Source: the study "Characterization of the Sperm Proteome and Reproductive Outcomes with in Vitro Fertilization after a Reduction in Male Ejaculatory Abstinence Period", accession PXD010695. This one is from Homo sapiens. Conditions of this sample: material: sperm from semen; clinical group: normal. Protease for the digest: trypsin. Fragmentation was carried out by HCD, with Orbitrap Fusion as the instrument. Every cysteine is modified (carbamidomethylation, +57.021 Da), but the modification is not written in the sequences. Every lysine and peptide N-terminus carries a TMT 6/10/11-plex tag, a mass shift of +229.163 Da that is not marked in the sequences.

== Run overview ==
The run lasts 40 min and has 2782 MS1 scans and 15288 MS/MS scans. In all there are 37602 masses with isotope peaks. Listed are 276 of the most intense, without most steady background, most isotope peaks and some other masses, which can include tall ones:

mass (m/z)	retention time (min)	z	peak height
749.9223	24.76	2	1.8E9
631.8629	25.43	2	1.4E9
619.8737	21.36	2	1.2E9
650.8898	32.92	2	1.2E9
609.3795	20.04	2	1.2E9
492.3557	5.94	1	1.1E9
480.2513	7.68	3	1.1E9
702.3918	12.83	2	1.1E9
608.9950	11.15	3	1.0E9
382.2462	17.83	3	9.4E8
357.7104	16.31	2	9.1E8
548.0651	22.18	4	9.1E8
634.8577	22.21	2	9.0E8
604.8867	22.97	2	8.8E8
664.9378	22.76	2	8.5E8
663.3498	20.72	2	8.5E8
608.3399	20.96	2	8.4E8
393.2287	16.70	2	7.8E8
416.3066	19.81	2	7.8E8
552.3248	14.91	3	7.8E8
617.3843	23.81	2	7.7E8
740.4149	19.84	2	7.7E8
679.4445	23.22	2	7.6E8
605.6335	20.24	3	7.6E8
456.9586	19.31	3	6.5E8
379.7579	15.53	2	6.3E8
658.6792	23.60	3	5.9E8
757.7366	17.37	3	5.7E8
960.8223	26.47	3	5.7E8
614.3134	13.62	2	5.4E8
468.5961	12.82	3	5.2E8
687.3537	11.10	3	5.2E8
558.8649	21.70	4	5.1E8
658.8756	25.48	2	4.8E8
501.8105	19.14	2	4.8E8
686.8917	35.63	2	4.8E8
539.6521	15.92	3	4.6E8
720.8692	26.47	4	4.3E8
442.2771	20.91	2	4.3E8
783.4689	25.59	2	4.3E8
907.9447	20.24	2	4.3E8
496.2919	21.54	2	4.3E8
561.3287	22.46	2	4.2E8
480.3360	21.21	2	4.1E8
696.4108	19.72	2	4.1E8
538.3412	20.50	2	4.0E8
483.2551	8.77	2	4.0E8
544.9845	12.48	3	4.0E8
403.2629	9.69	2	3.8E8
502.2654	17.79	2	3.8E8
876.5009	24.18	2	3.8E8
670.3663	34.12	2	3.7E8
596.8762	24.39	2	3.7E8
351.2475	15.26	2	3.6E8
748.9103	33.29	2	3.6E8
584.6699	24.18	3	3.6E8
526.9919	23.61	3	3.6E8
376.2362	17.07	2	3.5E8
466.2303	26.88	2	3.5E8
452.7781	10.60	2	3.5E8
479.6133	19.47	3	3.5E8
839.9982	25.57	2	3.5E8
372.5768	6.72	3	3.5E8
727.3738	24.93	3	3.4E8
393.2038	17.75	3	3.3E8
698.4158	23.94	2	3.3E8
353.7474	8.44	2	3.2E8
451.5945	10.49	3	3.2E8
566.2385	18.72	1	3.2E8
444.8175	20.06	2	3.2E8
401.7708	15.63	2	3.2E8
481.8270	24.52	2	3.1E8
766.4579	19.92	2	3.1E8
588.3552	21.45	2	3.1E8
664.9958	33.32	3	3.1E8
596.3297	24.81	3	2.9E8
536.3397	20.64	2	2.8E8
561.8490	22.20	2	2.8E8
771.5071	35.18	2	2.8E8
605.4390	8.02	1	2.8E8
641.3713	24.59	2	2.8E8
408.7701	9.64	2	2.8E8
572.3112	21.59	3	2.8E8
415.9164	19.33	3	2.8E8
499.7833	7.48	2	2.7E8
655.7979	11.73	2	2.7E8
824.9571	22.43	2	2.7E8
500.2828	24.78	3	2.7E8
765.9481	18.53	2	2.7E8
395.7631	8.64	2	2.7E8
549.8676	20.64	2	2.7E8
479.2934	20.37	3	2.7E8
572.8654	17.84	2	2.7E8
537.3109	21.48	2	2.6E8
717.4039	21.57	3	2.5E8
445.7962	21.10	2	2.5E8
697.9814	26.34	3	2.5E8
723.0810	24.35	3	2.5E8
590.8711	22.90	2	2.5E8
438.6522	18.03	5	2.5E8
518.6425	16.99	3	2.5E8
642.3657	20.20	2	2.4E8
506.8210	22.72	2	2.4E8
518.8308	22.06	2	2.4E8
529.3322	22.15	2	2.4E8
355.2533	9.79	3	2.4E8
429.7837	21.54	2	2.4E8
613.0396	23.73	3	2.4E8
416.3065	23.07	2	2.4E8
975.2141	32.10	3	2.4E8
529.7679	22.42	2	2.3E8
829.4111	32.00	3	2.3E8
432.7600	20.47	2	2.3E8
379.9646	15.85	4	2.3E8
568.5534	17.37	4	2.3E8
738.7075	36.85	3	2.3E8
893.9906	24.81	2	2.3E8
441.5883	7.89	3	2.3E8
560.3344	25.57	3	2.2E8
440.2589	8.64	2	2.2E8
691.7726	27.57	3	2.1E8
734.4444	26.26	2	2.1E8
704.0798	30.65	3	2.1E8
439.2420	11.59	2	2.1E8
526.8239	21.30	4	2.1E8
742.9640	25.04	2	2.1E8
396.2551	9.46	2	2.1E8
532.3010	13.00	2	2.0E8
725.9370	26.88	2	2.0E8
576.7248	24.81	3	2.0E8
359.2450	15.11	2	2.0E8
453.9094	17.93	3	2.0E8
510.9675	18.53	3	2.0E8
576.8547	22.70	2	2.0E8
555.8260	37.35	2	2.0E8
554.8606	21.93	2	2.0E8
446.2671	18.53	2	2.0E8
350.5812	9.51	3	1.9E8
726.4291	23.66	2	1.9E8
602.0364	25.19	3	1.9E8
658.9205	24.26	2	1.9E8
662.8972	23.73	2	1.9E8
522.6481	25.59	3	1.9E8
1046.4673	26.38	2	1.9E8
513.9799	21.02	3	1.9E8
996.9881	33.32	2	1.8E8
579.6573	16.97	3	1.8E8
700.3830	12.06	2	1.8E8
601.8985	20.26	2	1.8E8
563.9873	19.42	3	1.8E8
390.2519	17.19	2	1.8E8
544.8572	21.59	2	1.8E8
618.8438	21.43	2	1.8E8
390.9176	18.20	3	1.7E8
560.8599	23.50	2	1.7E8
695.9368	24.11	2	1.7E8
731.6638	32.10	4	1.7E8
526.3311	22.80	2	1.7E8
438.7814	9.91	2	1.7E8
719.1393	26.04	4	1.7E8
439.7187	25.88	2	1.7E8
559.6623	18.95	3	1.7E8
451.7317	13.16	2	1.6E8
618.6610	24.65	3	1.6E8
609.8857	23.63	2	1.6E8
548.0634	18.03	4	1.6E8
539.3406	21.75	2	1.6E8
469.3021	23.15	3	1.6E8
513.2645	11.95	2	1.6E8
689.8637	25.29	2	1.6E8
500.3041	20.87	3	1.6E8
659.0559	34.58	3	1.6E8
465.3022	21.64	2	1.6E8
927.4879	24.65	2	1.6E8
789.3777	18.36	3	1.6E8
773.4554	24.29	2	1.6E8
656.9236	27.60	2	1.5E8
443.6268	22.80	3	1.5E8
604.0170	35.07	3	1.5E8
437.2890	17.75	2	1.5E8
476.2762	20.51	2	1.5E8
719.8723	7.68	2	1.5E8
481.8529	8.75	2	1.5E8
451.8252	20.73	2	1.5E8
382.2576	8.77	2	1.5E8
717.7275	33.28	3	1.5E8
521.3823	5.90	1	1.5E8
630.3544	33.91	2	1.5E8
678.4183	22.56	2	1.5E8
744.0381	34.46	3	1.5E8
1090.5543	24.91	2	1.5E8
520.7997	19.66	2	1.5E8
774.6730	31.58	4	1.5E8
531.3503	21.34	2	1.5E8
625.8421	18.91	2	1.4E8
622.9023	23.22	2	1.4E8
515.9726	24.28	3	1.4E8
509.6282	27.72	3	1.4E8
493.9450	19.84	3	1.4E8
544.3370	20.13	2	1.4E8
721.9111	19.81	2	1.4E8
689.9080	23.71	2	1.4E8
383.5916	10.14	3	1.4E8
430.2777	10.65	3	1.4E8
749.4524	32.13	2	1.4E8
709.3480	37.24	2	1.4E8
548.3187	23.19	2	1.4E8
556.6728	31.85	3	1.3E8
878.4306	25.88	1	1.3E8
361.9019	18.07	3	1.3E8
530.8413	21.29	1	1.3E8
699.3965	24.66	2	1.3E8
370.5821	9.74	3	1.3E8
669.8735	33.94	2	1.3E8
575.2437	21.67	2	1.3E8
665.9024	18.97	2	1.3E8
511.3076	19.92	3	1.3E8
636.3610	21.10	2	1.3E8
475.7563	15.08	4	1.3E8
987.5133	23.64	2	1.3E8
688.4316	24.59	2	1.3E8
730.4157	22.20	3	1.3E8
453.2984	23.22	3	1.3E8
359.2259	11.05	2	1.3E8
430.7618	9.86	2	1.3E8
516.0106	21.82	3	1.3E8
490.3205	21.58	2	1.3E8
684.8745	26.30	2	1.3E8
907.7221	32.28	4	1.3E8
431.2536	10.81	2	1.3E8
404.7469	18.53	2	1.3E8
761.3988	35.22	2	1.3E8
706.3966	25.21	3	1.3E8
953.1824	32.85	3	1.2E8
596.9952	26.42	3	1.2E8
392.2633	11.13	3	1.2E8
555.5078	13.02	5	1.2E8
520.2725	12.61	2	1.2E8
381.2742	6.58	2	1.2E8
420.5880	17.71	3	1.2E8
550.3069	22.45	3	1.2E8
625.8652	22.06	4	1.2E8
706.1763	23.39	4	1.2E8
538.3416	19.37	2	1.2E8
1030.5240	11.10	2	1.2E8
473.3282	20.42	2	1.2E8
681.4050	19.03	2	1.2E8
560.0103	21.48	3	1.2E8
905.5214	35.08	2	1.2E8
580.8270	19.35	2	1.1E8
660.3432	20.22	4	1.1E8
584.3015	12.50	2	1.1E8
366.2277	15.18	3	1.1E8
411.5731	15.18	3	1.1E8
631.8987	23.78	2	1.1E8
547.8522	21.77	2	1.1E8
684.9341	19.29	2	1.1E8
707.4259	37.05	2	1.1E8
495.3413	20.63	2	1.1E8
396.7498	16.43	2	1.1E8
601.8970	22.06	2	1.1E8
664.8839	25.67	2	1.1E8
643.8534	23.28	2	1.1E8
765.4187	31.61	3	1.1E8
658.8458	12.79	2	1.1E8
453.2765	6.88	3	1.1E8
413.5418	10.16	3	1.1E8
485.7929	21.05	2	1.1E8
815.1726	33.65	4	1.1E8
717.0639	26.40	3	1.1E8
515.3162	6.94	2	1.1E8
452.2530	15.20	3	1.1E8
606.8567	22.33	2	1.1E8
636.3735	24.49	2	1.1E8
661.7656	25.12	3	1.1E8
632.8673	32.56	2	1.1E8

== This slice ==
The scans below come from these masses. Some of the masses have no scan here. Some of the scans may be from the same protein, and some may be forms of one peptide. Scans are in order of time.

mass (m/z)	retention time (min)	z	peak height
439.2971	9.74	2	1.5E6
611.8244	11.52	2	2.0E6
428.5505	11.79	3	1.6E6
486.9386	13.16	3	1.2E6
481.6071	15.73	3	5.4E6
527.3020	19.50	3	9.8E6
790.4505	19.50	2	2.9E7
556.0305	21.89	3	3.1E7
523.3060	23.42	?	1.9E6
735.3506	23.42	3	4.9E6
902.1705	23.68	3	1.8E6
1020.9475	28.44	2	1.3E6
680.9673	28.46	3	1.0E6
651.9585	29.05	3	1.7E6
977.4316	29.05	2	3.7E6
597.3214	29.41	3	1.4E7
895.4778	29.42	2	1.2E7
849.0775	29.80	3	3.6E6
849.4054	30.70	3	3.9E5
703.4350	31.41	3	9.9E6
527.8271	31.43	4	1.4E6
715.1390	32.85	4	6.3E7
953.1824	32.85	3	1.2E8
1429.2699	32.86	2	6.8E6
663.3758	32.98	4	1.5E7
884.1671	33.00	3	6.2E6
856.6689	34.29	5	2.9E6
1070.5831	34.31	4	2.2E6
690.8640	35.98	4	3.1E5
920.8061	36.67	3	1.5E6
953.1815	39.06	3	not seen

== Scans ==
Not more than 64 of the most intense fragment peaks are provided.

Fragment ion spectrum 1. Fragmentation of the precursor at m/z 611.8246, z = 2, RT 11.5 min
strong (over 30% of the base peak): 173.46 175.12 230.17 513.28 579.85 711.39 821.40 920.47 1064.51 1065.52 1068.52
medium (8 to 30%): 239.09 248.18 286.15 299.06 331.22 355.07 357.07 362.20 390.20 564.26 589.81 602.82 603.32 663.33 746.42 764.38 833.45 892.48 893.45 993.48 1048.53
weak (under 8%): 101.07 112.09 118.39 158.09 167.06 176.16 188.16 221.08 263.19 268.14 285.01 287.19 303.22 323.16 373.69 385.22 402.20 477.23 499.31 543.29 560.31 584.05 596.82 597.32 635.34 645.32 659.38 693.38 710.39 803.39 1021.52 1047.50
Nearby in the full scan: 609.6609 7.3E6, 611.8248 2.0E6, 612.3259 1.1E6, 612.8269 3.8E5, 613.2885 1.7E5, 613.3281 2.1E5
Peak identities: imm. Q (101.07), imm. R-NH3 (112.09), y1-NH3 (158.09), y1 (175.12), whole tag (230.17), y2-NH3 (286.15), a1 (362.20), y3-NH3 (385.22), b1 (390.20), b2 (477.23), y5-NH3 (543.29), y5 (560.31), b3 (564.26), prec-H2O^2 (602.82), prec-H2O^2 13C (603.32), a4 (635.34), b4-H2O (645.32), y6 (659.38), b4 (663.33), y7 (746.42), b5 (764.38), b6-H2O (803.39), b6 (821.40), y8 (833.45), a7 (892.48), b7 (920.47), b8 (1048.53)
Proposed sequence: CSSVTGVQR
Estimated confidence: very strong, 99%

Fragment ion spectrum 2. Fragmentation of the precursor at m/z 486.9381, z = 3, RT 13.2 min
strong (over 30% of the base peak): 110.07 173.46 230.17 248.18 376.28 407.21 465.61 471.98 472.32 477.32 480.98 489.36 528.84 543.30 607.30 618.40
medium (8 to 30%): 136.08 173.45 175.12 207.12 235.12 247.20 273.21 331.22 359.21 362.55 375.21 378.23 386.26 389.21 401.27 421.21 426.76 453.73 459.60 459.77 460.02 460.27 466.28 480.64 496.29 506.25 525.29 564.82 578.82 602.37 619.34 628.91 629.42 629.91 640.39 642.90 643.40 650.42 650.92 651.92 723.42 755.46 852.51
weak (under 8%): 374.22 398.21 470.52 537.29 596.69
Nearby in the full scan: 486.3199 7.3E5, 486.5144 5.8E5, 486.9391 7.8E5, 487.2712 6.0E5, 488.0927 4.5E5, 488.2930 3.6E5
Peak identities: imm. H (110.07), whole tag (230.17), a1 (331.22), b1 (359.21), y1 (376.28), y4^2 (378.23), b5^2 (421.21), y5^2 (426.76), prec-CH4SO^3 (465.61), y2 (489.36), b2 (506.25), b3-CH4SO (543.30), b3 (607.30), y3 (618.40), y4 (755.46), y5 (852.51)
Proposed sequence: EM(ox)TPHEIK
Estimated confidence: very strong, 99%

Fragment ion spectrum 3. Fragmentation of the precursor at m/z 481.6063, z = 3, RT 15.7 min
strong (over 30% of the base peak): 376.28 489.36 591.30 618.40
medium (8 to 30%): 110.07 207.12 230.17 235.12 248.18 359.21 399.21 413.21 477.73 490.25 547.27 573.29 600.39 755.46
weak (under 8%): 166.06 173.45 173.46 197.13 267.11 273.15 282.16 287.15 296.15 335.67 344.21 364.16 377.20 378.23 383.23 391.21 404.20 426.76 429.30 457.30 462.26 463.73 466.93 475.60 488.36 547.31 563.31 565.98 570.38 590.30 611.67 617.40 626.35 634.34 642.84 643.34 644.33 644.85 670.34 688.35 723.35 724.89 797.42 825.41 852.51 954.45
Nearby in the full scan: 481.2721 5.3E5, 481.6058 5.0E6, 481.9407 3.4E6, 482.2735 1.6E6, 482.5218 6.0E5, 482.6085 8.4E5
Compared with scan 2, this peptide measures about 16.00 Da lighter. The peaks in common include that scan's b1, y1, y2, y3, y4, y4^2, y5 and y5^2. Shifted by that mass, divided by the ion's charge: scan 2's b2 to 490.25, b3 to 591.30, b5^2 to 413.21.
Peak identities: imm. H (110.07), PH-CO internal (207.12), whole tag (230.17), PH internal (235.12), HE internal (267.11), b1 (359.21), PHE internal (364.16), y1 (376.28), y4^2 (378.23), b5-H2O^2 (404.20), b5^2 (413.21), y5^2 (426.76), a2 (462.26), prec-H2O^3 (475.60), b6^2 (477.73), y2 (489.36), b2 (490.25), a3 (563.31), b3-H2O (573.29), b3 (591.30), y3-H2O (600.39), y3 (618.40), b4-H2O (670.34), b4 (688.35), y4 (755.46), a5 (797.42), b5 (825.41), y5 (852.51), b6 (954.45)
Proposed sequence: EMTPHEIK
Estimated confidence: very strong, 99%

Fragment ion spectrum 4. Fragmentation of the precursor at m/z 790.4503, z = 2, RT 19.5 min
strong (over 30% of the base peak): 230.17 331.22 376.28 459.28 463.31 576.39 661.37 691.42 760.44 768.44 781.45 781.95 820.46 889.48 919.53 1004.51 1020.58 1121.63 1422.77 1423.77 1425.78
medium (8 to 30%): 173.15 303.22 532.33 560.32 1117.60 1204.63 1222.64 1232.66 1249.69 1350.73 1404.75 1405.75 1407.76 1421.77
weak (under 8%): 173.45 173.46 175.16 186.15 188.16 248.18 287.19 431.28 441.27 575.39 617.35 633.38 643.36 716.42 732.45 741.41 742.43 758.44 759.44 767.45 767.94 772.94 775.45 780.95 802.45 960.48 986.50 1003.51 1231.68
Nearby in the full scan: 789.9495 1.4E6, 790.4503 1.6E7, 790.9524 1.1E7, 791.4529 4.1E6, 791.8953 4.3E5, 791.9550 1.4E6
Peak identities: whole tag (230.17), a1 (303.22), b1 (331.22), y1 (376.28), a2 (431.28), b2-H2O (441.27), b2 (459.28), y2 (463.31), a3 (532.33), b3 (560.32), y3 (576.39), a4 (633.38), b4-H2O (643.36), b4 (661.37), y4 (691.42), a5 (732.45), b5-H2O (742.43), b5 (760.44), prec-H2O^2 (781.45), prec-H2O^2 13C (781.95), y5-H2O (802.45), y5 (820.46), b6 (889.48), y6 (919.53), b7-H2O (986.50), b7 (1004.51), y7 (1020.58), b8 (1117.60), y8 (1121.63), b9 (1204.63), y9-H2O (1231.68), y9-NH3 (1232.66), y9 (1249.69)
Proposed sequence: TQTTVEDLSK
Estimated confidence: very strong, 99%

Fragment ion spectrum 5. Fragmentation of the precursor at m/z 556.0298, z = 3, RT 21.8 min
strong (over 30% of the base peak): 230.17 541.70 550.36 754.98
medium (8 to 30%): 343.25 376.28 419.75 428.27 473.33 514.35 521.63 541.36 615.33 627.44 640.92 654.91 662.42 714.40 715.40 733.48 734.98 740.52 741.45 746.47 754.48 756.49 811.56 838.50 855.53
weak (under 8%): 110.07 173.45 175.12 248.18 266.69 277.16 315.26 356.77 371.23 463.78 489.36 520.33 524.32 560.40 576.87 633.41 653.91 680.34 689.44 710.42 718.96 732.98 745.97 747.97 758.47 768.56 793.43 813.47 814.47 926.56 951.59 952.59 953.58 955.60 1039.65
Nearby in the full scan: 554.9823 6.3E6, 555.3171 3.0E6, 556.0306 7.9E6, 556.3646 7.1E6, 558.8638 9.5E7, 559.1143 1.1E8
Peak identities: imm. H (110.07), whole tag (230.17), y1 (376.28), b6-NH3^2 (419.75), b6^2 (428.27), b7^2 (463.78), b8^2 (520.33), b9^2 (576.87), b6-NH3 (838.50), b6 (855.53), b7 (926.56), b8 (1039.65)
Proposed sequence: ALGREVALLHK with an M+1 precursor
Estimated confidence: very weak, 25%

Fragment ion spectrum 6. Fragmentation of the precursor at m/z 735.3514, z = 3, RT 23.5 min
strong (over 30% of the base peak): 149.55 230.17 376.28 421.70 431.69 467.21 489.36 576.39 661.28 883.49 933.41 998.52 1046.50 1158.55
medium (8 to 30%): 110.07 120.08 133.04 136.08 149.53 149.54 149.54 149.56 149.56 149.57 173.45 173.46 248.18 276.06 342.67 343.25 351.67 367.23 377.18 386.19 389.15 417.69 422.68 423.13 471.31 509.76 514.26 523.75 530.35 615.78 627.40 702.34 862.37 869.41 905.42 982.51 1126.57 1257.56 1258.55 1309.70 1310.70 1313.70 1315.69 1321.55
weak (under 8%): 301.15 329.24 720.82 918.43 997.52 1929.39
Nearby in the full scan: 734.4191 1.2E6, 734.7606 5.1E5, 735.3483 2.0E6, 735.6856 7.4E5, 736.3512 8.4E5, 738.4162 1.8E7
Peak identities: imm. H (110.07), imm. F (120.08), imm. C(cam) (133.04), whole tag (230.17), CD internal (276.06), b3^2 (301.15), b4-H2O^2 (342.67), b4^2 (351.67), b1 (367.23), y1 (376.28), LCD internal (389.15), b5-H2O^2 (422.68), CDF internal (423.13), b5^2 (431.69), b6^2 (467.21), y2 (489.36), b2 (514.26), b7^2 (523.75), y3 (576.39), b9^2 (661.28), b4 (702.34), b5 (862.37), b6-CH4SO (869.41), y5 (883.49), a6 (905.42), b6 (933.41), y6 (998.52), b7 (1046.50), y7 (1158.55), b9-CH4SO (1257.56), b9 (1321.55)
Proposed sequence: HM(ox)STCALCDFCSLK
Estimated confidence: very strong, 99%

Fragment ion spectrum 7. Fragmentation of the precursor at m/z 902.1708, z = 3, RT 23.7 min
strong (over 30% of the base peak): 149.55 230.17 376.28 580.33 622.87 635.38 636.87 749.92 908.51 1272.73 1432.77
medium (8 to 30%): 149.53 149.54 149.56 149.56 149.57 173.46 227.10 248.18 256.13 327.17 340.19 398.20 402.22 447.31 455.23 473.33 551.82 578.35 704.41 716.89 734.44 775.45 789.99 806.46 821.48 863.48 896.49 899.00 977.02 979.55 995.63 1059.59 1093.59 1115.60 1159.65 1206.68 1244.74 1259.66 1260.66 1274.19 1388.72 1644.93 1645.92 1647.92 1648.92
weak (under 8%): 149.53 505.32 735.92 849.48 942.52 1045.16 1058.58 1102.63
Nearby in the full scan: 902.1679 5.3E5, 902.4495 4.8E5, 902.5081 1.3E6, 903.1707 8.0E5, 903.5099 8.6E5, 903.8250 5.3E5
Peak identities: PE internal (227.10), whole tag (230.17), IPE internal (340.19), y1 (376.28), b2 (402.22), y2 (447.31), b6^2 (551.82), y3 (578.35), b7^2 (580.33), y4 (635.38), b8^2 (636.87), y12^2 (716.89), y5 (734.44), b10^2 (749.92), b11^2 (806.46), y6 (821.48), b12^2 (863.48), prec-NH3^3 (896.49), b13^2 (899.00), y7 (908.51), b14^2 (942.52), b15-H2O^2 (977.02), y8 (979.55), y9 (1093.59), b6 (1102.63), b7 (1159.65), y10 (1206.68), a8 (1244.74), b8 (1272.73), y12 (1432.77)
Proposed sequence: GDKTNQGIPELNASSVGMAK
Estimated confidence: very strong, 99%

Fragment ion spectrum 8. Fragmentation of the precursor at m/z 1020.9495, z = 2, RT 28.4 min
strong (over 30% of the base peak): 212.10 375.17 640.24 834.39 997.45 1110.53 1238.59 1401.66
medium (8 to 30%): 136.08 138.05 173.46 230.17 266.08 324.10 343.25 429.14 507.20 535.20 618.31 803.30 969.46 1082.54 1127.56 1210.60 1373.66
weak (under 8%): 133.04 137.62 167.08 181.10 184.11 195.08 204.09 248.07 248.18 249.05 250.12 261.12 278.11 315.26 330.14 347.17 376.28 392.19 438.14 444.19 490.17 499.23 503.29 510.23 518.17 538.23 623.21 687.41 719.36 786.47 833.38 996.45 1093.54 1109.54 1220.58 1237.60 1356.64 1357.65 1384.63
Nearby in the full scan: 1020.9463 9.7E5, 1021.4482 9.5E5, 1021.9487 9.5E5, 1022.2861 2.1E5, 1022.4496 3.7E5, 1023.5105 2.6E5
Peak identities: imm. C(cam) (133.04), imm. Y (136.08), PN-CO internal (184.11), PN internal (212.10), whole tag (230.17), y2-H2O (248.07), NY-CO internal (250.12), YP internal (261.12), y2 (266.08), NY internal (278.11), a1 (315.26), YC internal (324.10), b1 (343.25), YPN internal (375.17), y3 (429.14), NYC internal (438.14), b2 (503.29), PNYC internal (535.20), YPNY internal (538.23), b3 (618.31), y5-NH3 (623.21), y5 (640.24), b4 (719.36), y6 (803.30), b5 (834.39), a6 (969.46), b6 (997.45), a7 (1082.54), b7 (1110.53), a8 (1210.60), b8-H2O (1220.58), b8 (1238.59), a9 (1373.66), b9-NH3 (1384.63), b9 (1401.66)
Proposed sequence: ICDTDYIQYPNYCS
Estimated confidence: very strong, 99%

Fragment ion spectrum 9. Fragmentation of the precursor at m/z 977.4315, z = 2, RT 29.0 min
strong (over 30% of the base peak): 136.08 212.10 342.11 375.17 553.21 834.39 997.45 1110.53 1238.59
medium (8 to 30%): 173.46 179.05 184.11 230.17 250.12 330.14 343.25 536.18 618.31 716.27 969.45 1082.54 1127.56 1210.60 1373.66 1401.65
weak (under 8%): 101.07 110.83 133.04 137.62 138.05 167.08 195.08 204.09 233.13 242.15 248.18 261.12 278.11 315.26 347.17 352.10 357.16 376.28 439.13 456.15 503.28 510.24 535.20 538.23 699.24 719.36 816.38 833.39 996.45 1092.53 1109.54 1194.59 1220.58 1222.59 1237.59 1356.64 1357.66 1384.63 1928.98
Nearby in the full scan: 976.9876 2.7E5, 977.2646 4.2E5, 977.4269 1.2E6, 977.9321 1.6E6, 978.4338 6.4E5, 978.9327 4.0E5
Compared with scan 8, the neutral mass is about 87.04 Da lighter. Recurring here: that scan's b2, b3, b4, b5, b6, b7, b8 and b9. Moved by the same mass: that scan's y2 to 179.05 (y1 here), y3 to 342.11 (y2 here), y5 to 553.21 (y4 here), y6 to 716.27 (y5 here).
Peak identities: imm. Q (101.07), imm. C(cam) (133.04), imm. Y (136.08), y1 (179.05), PN-CO internal (184.11), PN internal (212.10), whole tag (230.17), YP-CO internal (233.13), IQ internal (242.15), NY-CO internal (250.12), YP internal (261.12), NY internal (278.11), a1 (315.26), y2 (342.11), b1 (343.25), YPN internal (375.17), y3-NH3 (439.13), y3 (456.15), b2 (503.28), y4-H2O (535.20), y4-NH3 (536.18), YPNY internal (538.23), y4 (553.21), b3 (618.31), y5-NH3 (699.24), y5 (716.27), b4 (719.36), b5-H2O (816.38), b5 (834.39), a6 (969.45), b6 (997.45), a7 (1082.54), b7-H2O (1092.53), b7 (1110.53), a8 (1210.60), b8-H2O (1220.58), b8 (1238.59), a9 (1373.66), b9-NH3 (1384.63), b9 (1401.65)
Proposed sequence: ICDTDYIQYPNYC
Estimated confidence: very strong, 99%

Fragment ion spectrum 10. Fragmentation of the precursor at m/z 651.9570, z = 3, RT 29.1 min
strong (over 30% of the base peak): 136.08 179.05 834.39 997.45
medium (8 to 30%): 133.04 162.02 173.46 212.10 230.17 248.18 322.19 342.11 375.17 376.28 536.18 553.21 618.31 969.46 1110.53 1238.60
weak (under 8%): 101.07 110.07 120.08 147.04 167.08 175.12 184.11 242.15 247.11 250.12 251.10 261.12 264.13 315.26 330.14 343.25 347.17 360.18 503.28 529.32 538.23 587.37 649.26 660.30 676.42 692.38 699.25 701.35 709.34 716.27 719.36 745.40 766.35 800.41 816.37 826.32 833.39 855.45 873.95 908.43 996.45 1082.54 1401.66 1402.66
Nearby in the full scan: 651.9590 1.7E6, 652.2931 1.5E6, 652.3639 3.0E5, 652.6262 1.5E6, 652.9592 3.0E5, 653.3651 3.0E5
The same neutral mass as scan 9, in a different charge state and at about the same time. The peaks in common include that scan's b6, b7, b8, b9, y1, y2, y4 and y5.
Peak identities: imm. Q (101.07), imm. C(cam) (133.04), imm. Y (136.08), y1 (179.05), PN-CO internal (184.11), PN internal (212.10), whole tag (230.17), IQ internal (242.15), YP internal (261.12), a1 (315.26), y2 (342.11), b1 (343.25), YPN internal (375.17), b2 (503.28), y4-NH3 (536.18), YPNY internal (538.23), y4 (553.21), b3 (618.31), y5-NH3 (699.25), b4-H2O (701.35), y5 (716.27), b4 (719.36), b5-H2O (816.37), b5 (834.39), a6 (969.46), b6 (997.45), a7 (1082.54), b7 (1110.53), b8 (1238.60), b9 (1401.66), b9 13C (1402.66)
Proposed sequence: ICDTDYIQYPNYC
Estimated confidence: very strong, 99%

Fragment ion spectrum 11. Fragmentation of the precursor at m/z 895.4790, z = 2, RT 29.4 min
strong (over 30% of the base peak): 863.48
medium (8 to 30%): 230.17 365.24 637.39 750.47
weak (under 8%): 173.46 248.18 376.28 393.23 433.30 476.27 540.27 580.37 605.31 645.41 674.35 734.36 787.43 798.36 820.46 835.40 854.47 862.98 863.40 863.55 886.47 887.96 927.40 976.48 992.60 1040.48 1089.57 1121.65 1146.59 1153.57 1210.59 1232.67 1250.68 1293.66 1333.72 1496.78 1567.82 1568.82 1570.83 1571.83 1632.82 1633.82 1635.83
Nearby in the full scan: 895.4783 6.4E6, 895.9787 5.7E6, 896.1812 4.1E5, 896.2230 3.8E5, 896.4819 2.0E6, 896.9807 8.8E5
Peak identities: whole tag (230.17), a1 (365.24), y1 (376.28), b1 (393.23), y2 (433.30), b2-CH4SO (476.27), b2 (540.27), y3 (580.37), b3-CH4SO (605.31), y4 (637.39), b4-CH4SO (734.36), y5 (750.47), b4 (798.36), b5-CH4SO (863.40), prec-CH4SO^2 (863.48), y6 (863.55), prec-H2O^2 (886.47), b5 (927.40), b6-CH4SO (976.48), y7 (992.60), b6 (1040.48), b7-CH4SO (1089.57), y8 (1121.65), b8-CH4SO (1146.59), b7 (1153.57), b8 (1210.59), y9-H2O (1232.67), y9 (1250.68), b9-CH4SO (1293.66), y10-CH4SO (1333.72)
Proposed sequence: YM(ox)EEEILGFGK
Estimated confidence: very strong, 99%

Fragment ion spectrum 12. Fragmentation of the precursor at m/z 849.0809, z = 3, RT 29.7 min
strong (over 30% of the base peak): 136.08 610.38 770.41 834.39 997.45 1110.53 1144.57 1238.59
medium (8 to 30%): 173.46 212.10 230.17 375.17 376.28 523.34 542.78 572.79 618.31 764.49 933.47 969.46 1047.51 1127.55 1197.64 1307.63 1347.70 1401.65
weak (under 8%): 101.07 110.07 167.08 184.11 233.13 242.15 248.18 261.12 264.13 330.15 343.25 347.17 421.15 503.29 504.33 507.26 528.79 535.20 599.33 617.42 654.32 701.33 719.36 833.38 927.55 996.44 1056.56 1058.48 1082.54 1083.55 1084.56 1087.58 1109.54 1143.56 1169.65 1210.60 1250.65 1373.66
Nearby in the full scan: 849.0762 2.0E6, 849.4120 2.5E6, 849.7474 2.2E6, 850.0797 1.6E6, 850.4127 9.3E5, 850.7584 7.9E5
Compared with scan 8, this peptide measures about 504.34 Da heavier. Recurring here: that scan's b2, b3, b4, b5, b6, b7, b8 and b9. Moved by the same mass: that scan's y2 to 770.41 (y4 here), y3 to 933.47 (y5 here), y5 to 1144.57 (y7 here), y6 to 1307.63 (y8 here).
Peak identities: imm. Q (101.07), imm. Y (136.08), PN-CO internal (184.11), PN internal (212.10), whole tag (230.17), YP-CO internal (233.13), IQ internal (242.15), YP internal (261.12), b1 (343.25), YPN internal (375.17), y1 (376.28), b2 (503.29), y2 (523.34), PNYC internal (535.20), y7^2 (572.79), y3 (610.38), b3 (618.31), y8^2 (654.32), b4 (719.36), y4 (770.41), b5 (834.39), y5 (933.47), a6 (969.46), b6 (997.45), y6 (1047.51), a7 (1082.54), b7 (1110.53), y7-NH3 (1127.55), y7 (1144.57), a8 (1210.60), b8 (1238.59), y8 (1307.63), a9 (1373.66), b9 (1401.65)
Proposed sequence: ICDTDYIQYPNYCSFK
Estimated confidence: very strong, 99%
Probably mixed in: RADGEAPSALPYCYFLQK, charge 3, m/z 848.79; its peaks: y2 (504.33), y3 (617.42), y4 (764.49), y5 (927.55), b9 (1084.56), y6 (1087.58), b10 (1197.64), y8 (1347.70)

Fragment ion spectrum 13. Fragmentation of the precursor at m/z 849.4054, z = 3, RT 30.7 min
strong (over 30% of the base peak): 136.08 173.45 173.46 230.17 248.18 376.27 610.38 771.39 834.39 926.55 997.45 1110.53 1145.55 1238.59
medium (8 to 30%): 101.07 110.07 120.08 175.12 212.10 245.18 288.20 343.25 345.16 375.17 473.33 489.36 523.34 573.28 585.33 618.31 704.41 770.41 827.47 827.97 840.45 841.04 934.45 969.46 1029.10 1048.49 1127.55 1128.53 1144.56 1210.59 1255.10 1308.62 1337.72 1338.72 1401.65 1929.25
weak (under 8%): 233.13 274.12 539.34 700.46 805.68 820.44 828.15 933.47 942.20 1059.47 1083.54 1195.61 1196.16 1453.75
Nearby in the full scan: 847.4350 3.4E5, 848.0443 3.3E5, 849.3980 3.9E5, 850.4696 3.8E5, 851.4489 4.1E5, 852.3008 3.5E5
Relative to scan 12, this peptide measures about 0.97 Da heavier. Shared peaks include scan 12's b7, b8, b9, y1, y2, y3, y4 and y5. Shifted by that mass, divided by the ion's charge: scan 12's y6 to 1048.49, y7 to 1145.55, y7^2 to 573.28, y8 to 1308.62.
Peak identities: imm. Q (101.07), imm. F (120.08), imm. Y (136.08), whole tag (230.17), b1 (343.25), y1 (376.27), y2 (523.34), y7^2 (573.28), y3 (610.38), b3 (618.31), y4 (770.41), b5 (834.39), y5 (933.47), a6 (969.46), b6 (997.45), y6 (1048.49), b7 (1110.53), y7-NH3 (1128.53), y7 (1145.55), a8 (1210.59), b8 (1238.59), y8 (1308.62), b9 (1401.65)
Proposed sequence: ICDTDYIQYPN(deam)YCSFK
Estimated confidence: strong, 90%

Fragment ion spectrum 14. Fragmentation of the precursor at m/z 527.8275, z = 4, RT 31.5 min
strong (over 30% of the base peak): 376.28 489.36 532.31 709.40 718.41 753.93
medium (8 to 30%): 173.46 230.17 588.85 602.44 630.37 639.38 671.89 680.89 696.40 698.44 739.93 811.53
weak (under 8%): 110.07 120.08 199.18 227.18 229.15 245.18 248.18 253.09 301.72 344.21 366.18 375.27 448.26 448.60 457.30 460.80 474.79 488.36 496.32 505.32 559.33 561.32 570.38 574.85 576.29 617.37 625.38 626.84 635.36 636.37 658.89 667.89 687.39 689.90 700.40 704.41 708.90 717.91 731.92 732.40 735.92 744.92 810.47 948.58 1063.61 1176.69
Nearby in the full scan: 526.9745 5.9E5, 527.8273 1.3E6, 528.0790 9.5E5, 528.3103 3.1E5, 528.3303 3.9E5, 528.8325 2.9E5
Peak identities: imm. H (110.07), IL-CO internal (199.18), IL internal (227.18), whole tag (230.17), y2^2 (245.18), HD internal (253.09), y3^2 (301.72), b1 (344.21), LHD internal (366.18), y1 (376.28), b2 (457.30), b6^2 (474.79), y2 (489.36), b7^2 (532.31), b3 (570.38), b8^2 (588.85), y3 (602.44), b9-H2O^2 (630.37), b9^2 (639.38), b10-H2O^2 (680.89), b10^2 (689.90), b4 (698.44), b11-H2O^2 (709.40), b11^2 (718.41), b12-H2O^2 (744.92), b12^2 (753.93), b13^2 (810.47), b5 (811.53), b6 (948.58), b7 (1063.61), b8 (1176.69)
Proposed sequence: NILQLHDLTTGALLK
Estimated confidence: very strong, 99%

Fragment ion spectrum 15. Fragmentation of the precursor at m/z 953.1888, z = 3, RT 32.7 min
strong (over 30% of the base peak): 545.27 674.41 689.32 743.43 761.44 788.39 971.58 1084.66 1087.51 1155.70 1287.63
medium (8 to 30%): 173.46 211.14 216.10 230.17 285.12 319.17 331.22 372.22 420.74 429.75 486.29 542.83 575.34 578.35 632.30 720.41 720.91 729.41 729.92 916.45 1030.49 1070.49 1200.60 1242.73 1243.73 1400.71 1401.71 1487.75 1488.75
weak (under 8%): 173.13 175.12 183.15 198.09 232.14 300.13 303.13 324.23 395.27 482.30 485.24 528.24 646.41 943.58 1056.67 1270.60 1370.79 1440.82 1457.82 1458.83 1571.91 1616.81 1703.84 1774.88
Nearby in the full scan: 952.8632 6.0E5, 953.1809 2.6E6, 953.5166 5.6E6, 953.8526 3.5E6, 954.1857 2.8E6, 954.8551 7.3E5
Peak identities: y1 (175.12), PL-CO internal (183.15), PL internal (211.14), y4-NH3^2 (216.10), whole tag (230.17), y2 (232.14), SQS-H2O internal (285.12), GNQ internal (300.13), SQS internal (303.13), y3 (319.17), PLL internal (324.23), b1 (331.22), PLLA internal (395.27), PLLAS internal (482.30), y5-NH3 (528.24), y5 (545.27), b3 (575.34), y6 (632.30), a4 (646.41), b4 (674.41), y7 (689.32), b5-H2O (743.43), b5 (761.44), y8 (788.39), y9 (916.45), a7 (943.58), b7 (971.58), y10 (1030.49), a8 (1056.67), y11-NH3 (1070.49), b8 (1084.66), y11 (1087.51), b9 (1155.70), y12 (1200.60), b10 (1242.73), b10 13C (1243.73), y13-NH3 (1270.60), y13 (1287.63), b11 (1370.79), y14 (1400.71), y14 13C (1401.71), b12 (1457.82), b12 13C (1458.83), y15 (1487.75), y15 13C (1488.75)
Proposed sequence: TPFVSPLLASQSLSIGNQVGSPESGR
Estimated confidence: strong, 90%

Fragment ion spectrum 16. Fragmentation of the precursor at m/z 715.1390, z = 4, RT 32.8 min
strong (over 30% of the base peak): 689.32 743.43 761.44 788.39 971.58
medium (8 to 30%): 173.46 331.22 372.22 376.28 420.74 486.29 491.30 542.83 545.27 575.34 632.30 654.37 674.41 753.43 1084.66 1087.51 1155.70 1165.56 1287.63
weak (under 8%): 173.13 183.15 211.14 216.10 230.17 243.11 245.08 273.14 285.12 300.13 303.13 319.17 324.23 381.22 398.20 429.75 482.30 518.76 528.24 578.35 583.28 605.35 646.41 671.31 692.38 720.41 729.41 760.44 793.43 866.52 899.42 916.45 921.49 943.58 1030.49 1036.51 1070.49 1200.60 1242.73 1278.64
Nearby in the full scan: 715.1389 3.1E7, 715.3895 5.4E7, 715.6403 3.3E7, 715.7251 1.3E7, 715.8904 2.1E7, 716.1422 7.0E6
The same neutral mass as scan 15, at another charge and at about the same time. Recurring here: that scan's y6, y7, y8, y9, y10, y11, y12 and y13.
Peak identities: PL-CO internal (183.15), PL internal (211.14), y4-NH3^2 (216.10), whole tag (230.17), NQ internal (243.11), y5^2 (273.14), SQS-H2O internal (285.12), GNQ internal (300.13), SQS internal (303.13), y3 (319.17), PLL internal (324.23), b1 (331.22), PLLAS internal (482.30), y5-NH3 (528.24), y5 (545.27), b3 (575.34), y6 (632.30), a4 (646.41), y7-H2O (671.31), b4 (674.41), y7 (689.32), b5-H2O (743.43), b5 (761.44), y8 (788.39), y9-NH3 (899.42), y9 (916.45), a7 (943.58), b7 (971.58), y10 (1030.49), y11-NH3 (1070.49), b8 (1084.66), y11 (1087.51), b9 (1155.70), y12 (1200.60), b10 (1242.73), y13 (1287.63)
Proposed sequence: TPFVSPLLASQSLSIGNQVGSPESGR
Estimated confidence: very strong, 99%

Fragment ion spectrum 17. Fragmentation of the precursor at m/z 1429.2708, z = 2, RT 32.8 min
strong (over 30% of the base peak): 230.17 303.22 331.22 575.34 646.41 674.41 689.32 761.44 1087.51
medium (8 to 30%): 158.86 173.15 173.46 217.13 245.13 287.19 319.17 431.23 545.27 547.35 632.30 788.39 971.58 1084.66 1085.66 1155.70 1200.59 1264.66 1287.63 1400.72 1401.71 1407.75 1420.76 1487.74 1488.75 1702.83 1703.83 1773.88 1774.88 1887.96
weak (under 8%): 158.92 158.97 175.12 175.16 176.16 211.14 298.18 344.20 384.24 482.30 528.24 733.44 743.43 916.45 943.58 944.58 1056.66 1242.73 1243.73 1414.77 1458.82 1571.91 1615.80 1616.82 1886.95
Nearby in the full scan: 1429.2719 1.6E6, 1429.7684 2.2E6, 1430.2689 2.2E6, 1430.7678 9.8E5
Same neutral mass as scan 16, at another charge and at about the same time. Recurring here: that scan's y5, y6, y7, y8, y9, y11, y12 and y13.
Peak identities: y1 (175.12), PL internal (211.14), PF-CO internal (217.13), whole tag (230.17), PF internal (245.13), SPL internal (298.18), a1 (303.22), y3 (319.17), b1 (331.22), PFV internal (344.20), PFVS internal (431.23), PLLAS internal (482.30), y5-NH3 (528.24), y5 (545.27), a3 (547.35), b3 (575.34), y6 (632.30), a4 (646.41), b4 (674.41), y7 (689.32), a5 (733.44), b5-H2O (743.43), b5 (761.44), y8 (788.39), y9 (916.45), a7 (943.58), b7 (971.58), a8 (1056.66), b8 (1084.66), b8 13C (1085.66), y11 (1087.51), b9 (1155.70), y12 (1200.59), b10 (1242.73), b10 13C (1243.73), y13 (1287.63), y14 (1400.72), y14 13C (1401.71), prec-NH3^2 (1420.76), y15 (1487.74), y15 13C (1488.75), y16 (1615.80), y17 (1702.83), y17 13C (1703.83), y18 (1773.88), y18 13C (1774.88), y19 (1886.95)
Proposed sequence: TPFVSPLLASQSLSIGNQVGSPESGR
Estimated confidence: very strong, 99%

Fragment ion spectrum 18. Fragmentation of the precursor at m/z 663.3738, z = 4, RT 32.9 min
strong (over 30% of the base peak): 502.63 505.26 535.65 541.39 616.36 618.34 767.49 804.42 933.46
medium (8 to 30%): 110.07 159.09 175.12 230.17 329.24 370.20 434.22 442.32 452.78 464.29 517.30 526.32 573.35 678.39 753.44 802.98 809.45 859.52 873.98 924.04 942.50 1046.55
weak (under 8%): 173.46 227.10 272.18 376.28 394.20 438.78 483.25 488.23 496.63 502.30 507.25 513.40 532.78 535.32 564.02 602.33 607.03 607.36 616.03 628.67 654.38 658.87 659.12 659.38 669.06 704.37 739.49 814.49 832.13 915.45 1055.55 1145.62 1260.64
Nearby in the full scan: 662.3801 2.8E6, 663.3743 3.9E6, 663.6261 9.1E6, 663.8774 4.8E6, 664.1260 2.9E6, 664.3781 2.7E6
Peak identities: imm. H (110.07), imm. W (159.09), y1 (175.12), PE internal (227.10), whole tag (230.17), b1 (329.24), y6-NH3^2 (394.20), y3 (434.22), b2 (442.32), b6^2 (452.78), b8^3 (464.29), y4-NH3 (488.23), b9^3 (502.63), y4 (505.26), a3 (513.40), b7^2 (517.30), b10^3 (535.65), b3 (541.39), b11^3 (573.35), EKD internal (602.33), b12^3 (616.36), y5 (618.34), y13^3 (628.67), prec-H2O^4 (658.87), prec-NH3^4 (659.12), prec-NH3^4 13C (659.38), b13^3 (678.39), a5 (739.49), b9^2 (753.44), b5 (767.49), b10^2 (802.98), y6 (804.42), y11^2 (809.45), b11^2 (859.52), y12^2 (873.98), y7-H2O (915.45), b12^2 (924.04), y7 (933.46), y13^2 (942.50), y8 (1046.55), y15^2 (1055.55), y9 (1145.62), y10 (1260.64)
Proposed sequence: VLVPEHEKDVLEWIACVR
Estimated confidence: very strong, 99%

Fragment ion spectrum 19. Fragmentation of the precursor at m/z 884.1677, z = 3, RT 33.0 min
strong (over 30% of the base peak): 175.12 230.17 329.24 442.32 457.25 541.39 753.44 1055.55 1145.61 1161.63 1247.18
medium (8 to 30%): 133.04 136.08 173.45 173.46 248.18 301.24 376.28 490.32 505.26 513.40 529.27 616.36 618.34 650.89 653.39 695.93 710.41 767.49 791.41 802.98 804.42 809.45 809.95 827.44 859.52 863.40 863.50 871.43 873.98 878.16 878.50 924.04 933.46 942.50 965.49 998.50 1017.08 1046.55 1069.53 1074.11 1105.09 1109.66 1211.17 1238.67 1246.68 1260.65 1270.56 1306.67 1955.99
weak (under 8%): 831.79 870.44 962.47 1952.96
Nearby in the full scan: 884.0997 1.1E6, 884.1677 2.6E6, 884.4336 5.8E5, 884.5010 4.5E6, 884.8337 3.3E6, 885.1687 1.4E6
The same neutral mass as scan 18, in a different charge state and at about the same time. Shared peaks include scan 18's y7, y8, y9, y10, y11^2, y12^2, y13^2 and y15^2.
Peak identities: imm. C(cam) (133.04), y1 (175.12), whole tag (230.17), a1 (301.24), b1 (329.24), b2 (442.32), y4 (505.26), a3 (513.40), b3 (541.39), y5 (618.34), b8^2 (695.93), b9^2 (753.44), b5 (767.49), b10^2 (802.98), y6 (804.42), y11^2 (809.45), y11^2 13C (809.95), b11^2 (859.52), y12^2 (873.98), prec-H2O^3 (878.16), prec-NH3^3 (878.50), b12^2 (924.04), y7 (933.46), y13^2 (942.50), PEHEKD internal (965.49), b13^2 (1017.08), y8 (1046.55), y15^2 (1055.55), y16^2 (1105.09), y9 (1145.61), y17^2 (1161.63), y10 (1260.65)
Proposed sequence: VLVPEHEKDVLEWIACVR
Estimated confidence: very strong, 99%

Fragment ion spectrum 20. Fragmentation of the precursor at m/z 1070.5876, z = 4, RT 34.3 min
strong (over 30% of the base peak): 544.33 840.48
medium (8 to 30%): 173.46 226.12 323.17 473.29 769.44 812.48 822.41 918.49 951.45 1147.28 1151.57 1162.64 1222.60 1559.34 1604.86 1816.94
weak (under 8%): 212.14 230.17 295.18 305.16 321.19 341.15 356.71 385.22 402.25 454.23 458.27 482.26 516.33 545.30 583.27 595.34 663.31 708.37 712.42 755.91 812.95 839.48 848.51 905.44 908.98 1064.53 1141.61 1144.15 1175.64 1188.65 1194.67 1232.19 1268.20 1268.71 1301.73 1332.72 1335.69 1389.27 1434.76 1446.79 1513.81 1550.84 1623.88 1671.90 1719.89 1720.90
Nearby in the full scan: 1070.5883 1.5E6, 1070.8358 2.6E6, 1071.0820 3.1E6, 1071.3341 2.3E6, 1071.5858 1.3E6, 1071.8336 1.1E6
Peak identities: PQ internal (226.12), whole tag (230.17), PPQ internal (323.17), PQD internal (341.15), b2 (402.25), PQDL internal (454.23), y4 (458.27), b3 (473.29), PN(deam)GLV internal (482.26), a4 (516.33), b4 (544.33), y5 (545.30), PQDLE internal (583.27), PN(deam)GLVI internal (595.34), PPQPQD internal (663.31), y6 (708.37), b6 (712.42), b7 (769.44), a8 (812.48), y7 (822.41), b8 (840.48), y17^2 (908.98), y8 (951.45), y9 (1064.53), y19^2 (1144.15), y29^3 (1147.28), y10 (1151.57), b11 (1162.64), b19^2 (1175.64), y20^2 (1194.67), y11 (1222.60), b20^2 (1232.19), y21^2 (1268.20), y21^2 13C (1268.71), y22^2 (1332.72), y12 (1335.69), y23^2 (1389.27), y13 (1434.76), y24^2 (1446.79), y26-NH3^2 (1550.84), y26^2 (1559.34), y15 (1604.86), y28^2 (1671.90), y16 (1719.89), y16 13C (1720.90), y17 (1816.94)
Proposed sequence: ATAAPAGAPPQPQDLEFTKLPN(deam)GLVIASLENYSPVSR
Estimated confidence: very strong, 98%

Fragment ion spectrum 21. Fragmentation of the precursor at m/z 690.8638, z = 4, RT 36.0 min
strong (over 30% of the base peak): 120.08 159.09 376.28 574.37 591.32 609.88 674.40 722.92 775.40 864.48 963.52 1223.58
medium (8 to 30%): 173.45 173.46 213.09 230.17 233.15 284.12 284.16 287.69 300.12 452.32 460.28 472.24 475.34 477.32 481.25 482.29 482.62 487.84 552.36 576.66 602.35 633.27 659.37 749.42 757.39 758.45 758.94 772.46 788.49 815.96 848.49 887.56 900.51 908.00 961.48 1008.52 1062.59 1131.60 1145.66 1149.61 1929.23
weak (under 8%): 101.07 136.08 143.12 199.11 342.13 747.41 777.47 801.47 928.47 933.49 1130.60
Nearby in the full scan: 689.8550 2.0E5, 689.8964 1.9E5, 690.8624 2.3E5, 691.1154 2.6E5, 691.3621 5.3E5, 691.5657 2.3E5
Peak identities: imm. Q (101.07), imm. F (120.08), imm. W (159.09), whole tag (230.17), y3^2 (287.69), y1 (376.28), y2 (477.32), y3 (574.37), b4 (659.37), b5 (772.46), b6 (900.51), y7 (1008.52), b8 (1130.60)
Proposed sequence: VSGWLQTEFLSFQDGDFPTK
Estimated confidence: strong, 90%

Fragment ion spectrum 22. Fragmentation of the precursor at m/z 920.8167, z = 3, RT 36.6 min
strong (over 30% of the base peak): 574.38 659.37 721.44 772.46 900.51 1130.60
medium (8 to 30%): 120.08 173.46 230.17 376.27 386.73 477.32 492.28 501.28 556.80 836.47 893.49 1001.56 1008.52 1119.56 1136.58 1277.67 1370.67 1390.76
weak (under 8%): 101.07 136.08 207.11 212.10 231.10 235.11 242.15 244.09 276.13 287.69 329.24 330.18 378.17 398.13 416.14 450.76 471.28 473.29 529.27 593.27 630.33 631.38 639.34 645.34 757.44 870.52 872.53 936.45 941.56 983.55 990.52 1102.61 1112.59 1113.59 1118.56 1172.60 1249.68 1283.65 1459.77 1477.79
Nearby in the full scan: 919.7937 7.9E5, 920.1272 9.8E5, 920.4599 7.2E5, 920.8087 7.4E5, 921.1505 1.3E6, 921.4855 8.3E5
Same neutral mass as scan 21, at another charge. Shared peaks include that scan's b5, b6, b8, y1, y2, y3, y3^2 and y7.
Peak identities: imm. Q (101.07), imm. F (120.08), SF-CO internal (207.11), whole tag (230.17), TE internal (231.10), SF internal (235.11), LQ internal (242.15), QD internal (244.09), FQ internal (276.13), y3^2 (287.69), b1 (329.24), y1 (376.27), TEF internal (378.17), QDGD internal (416.14), b3 (473.29), y2 (477.32), y3 (574.38), a4 (631.38), b4 (659.37), y4 (721.44), b5 (772.46), y5 (836.47), y6 (893.49), b6 (900.51), b7-H2O (983.55), y7-H2O (990.52), b7 (1001.56), y7 (1008.52), a8 (1102.61), b8-H2O (1112.59), b8-NH3 (1113.59), y8-H2O (1118.56), y8-NH3 (1119.56), b8 (1130.60), y8 (1136.58), a9 (1249.68), b9 (1277.67), y9 (1283.65), y10 (1370.67), b10 (1390.76), b11-H2O (1459.77), b11 (1477.79)
Proposed sequence: VSGWLQTEFLSFQDGDFPTK
Estimated confidence: very strong, 99%

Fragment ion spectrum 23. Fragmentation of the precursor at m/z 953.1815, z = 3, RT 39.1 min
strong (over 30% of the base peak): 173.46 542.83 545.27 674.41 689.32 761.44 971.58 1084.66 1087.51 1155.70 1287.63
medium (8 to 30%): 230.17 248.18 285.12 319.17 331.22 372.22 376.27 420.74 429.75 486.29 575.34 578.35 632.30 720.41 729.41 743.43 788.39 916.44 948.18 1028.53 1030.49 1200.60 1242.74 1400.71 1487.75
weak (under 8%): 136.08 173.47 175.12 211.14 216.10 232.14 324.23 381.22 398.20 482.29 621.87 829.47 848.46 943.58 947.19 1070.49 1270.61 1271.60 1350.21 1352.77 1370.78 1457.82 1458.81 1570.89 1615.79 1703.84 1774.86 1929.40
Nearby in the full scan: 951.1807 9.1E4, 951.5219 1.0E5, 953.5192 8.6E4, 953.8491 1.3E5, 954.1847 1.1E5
The same neutral mass as scan 16, in a different charge state, but 6 min later. Shared peaks include scan 16's y6, y7, y8, y9, y10, y11, y12 and y13.
Peak identities: y1 (175.12), PL internal (211.14), y4-NH3^2 (216.10), whole tag (230.17), y2 (232.14), y3 (319.17), PLL internal (324.23), b1 (331.22), PLLAS internal (482.29), y5 (545.27), b3 (575.34), y6 (632.30), b4 (674.41), y7 (689.32), b5-H2O (743.43), b5 (761.44), y8 (788.39), y9 (916.44), a7 (943.58), b7 (971.58), y10 (1030.49), y11-NH3 (1070.49), b8 (1084.66), y11 (1087.51), b9 (1155.70), y12 (1200.60), y13-NH3 (1270.61), y13 (1287.63), b11-H2O (1352.77), b11 (1370.78), y14 (1400.71), b12 (1457.82), b12 13C (1458.81), y15 (1487.75), b13 (1570.89), y16 (1615.79)
Proposed sequence: TPFVSPLLASQSLSIGNQVGSPESGR
Estimated confidence: very strong, 99%

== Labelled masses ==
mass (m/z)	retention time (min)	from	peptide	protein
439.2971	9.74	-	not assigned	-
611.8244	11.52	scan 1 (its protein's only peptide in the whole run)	CSSVTGVQR	TBC1D4 (rests on one peptide)
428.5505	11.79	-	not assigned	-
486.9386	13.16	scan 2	EM(ox)TPHEIK	PHKA2
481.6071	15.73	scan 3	EMTPHEIK	PHKA2
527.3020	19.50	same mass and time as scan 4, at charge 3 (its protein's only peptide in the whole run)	TQTTVEDLSK	GK2 (rests on one peptide)
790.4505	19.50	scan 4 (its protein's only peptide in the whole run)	TQTTVEDLSK	GK2 (rests on one peptide)
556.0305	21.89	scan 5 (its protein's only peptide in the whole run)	ALGREVALLHK with an M+1 precursor (only a guess)	UVRAG, if the peptide is right (rests on one peptide)
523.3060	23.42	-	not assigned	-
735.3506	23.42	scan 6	HM(ox)STCALCDFCSLK	ACRBP
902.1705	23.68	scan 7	GDKTNQGIPELNASSVGMAK	PHKA2
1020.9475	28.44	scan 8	ICDTDYIQYPNYCS	ACRBP
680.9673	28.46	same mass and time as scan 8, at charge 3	ICDTDYIQYPNYCS	ACRBP
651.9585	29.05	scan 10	ICDTDYIQYPNYC	ACRBP
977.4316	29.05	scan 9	ICDTDYIQYPNYC	ACRBP
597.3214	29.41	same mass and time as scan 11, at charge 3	YM(ox)EEEILGFGK	ACRBP
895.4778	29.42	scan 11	YM(ox)EEEILGFGK	ACRBP
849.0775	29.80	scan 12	ICDTDYIQYPNYCSFK	ACRBP
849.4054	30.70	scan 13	ICDTDYIQYPN(deam)YCSFK	ACRBP
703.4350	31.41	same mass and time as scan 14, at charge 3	NILQLHDLTTGALLK	PREP
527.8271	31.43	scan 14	NILQLHDLTTGALLK	PREP
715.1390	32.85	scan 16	TPFVSPLLASQSLSIGNQVGSPESGR	ACRBP
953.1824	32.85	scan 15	TPFVSPLLASQSLSIGNQVGSPESGR	ACRBP
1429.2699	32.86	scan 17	TPFVSPLLASQSLSIGNQVGSPESGR	ACRBP
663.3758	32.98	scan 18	VLVPEHEKDVLEWIACVR	PREP
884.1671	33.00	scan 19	VLVPEHEKDVLEWIACVR	PREP
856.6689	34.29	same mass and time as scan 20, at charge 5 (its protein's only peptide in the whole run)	ATAAPAGAPPQPQDLEFTKLPN(deam)GLVIASLENYSPVSR	UQCRC2 (rests on one peptide)
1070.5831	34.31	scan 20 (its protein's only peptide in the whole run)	ATAAPAGAPPQPQDLEFTKLPN(deam)GLVIASLENYSPVSR	UQCRC2 (rests on one peptide)
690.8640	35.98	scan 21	VSGWLQTEFLSFQDGDFPTK	ACRBP
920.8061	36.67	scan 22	VSGWLQTEFLSFQDGDFPTK	ACRBP
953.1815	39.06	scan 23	TPFVSPLLASQSLSIGNQVGSPESGR	ACRBP

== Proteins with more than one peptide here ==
- Scans 2, 3 and 7: 2 peptides of Phosphorylase b kinase regulatory subunit alpha, liver isoform (PHKA2, P46019). These scans cover residues 187-206 and 1112-1119 of its 1235 residues.
- Scans 6, 8, 9, 10, 11, 12, 13, 15, 16, 17, 21, 22 and 23: 7 peptides of Acrosin-binding protein (ACRBP, Q8NEB7). These scans cover residues 348-358, 368-381, 402-427 and 456-491 of its 543 residues.
- Scans 14, 18 and 19: 2 peptides of Prolyl endopeptidase (PREP, P48147). These scans cover residues 328-345 and 359-373 of its 710 residues.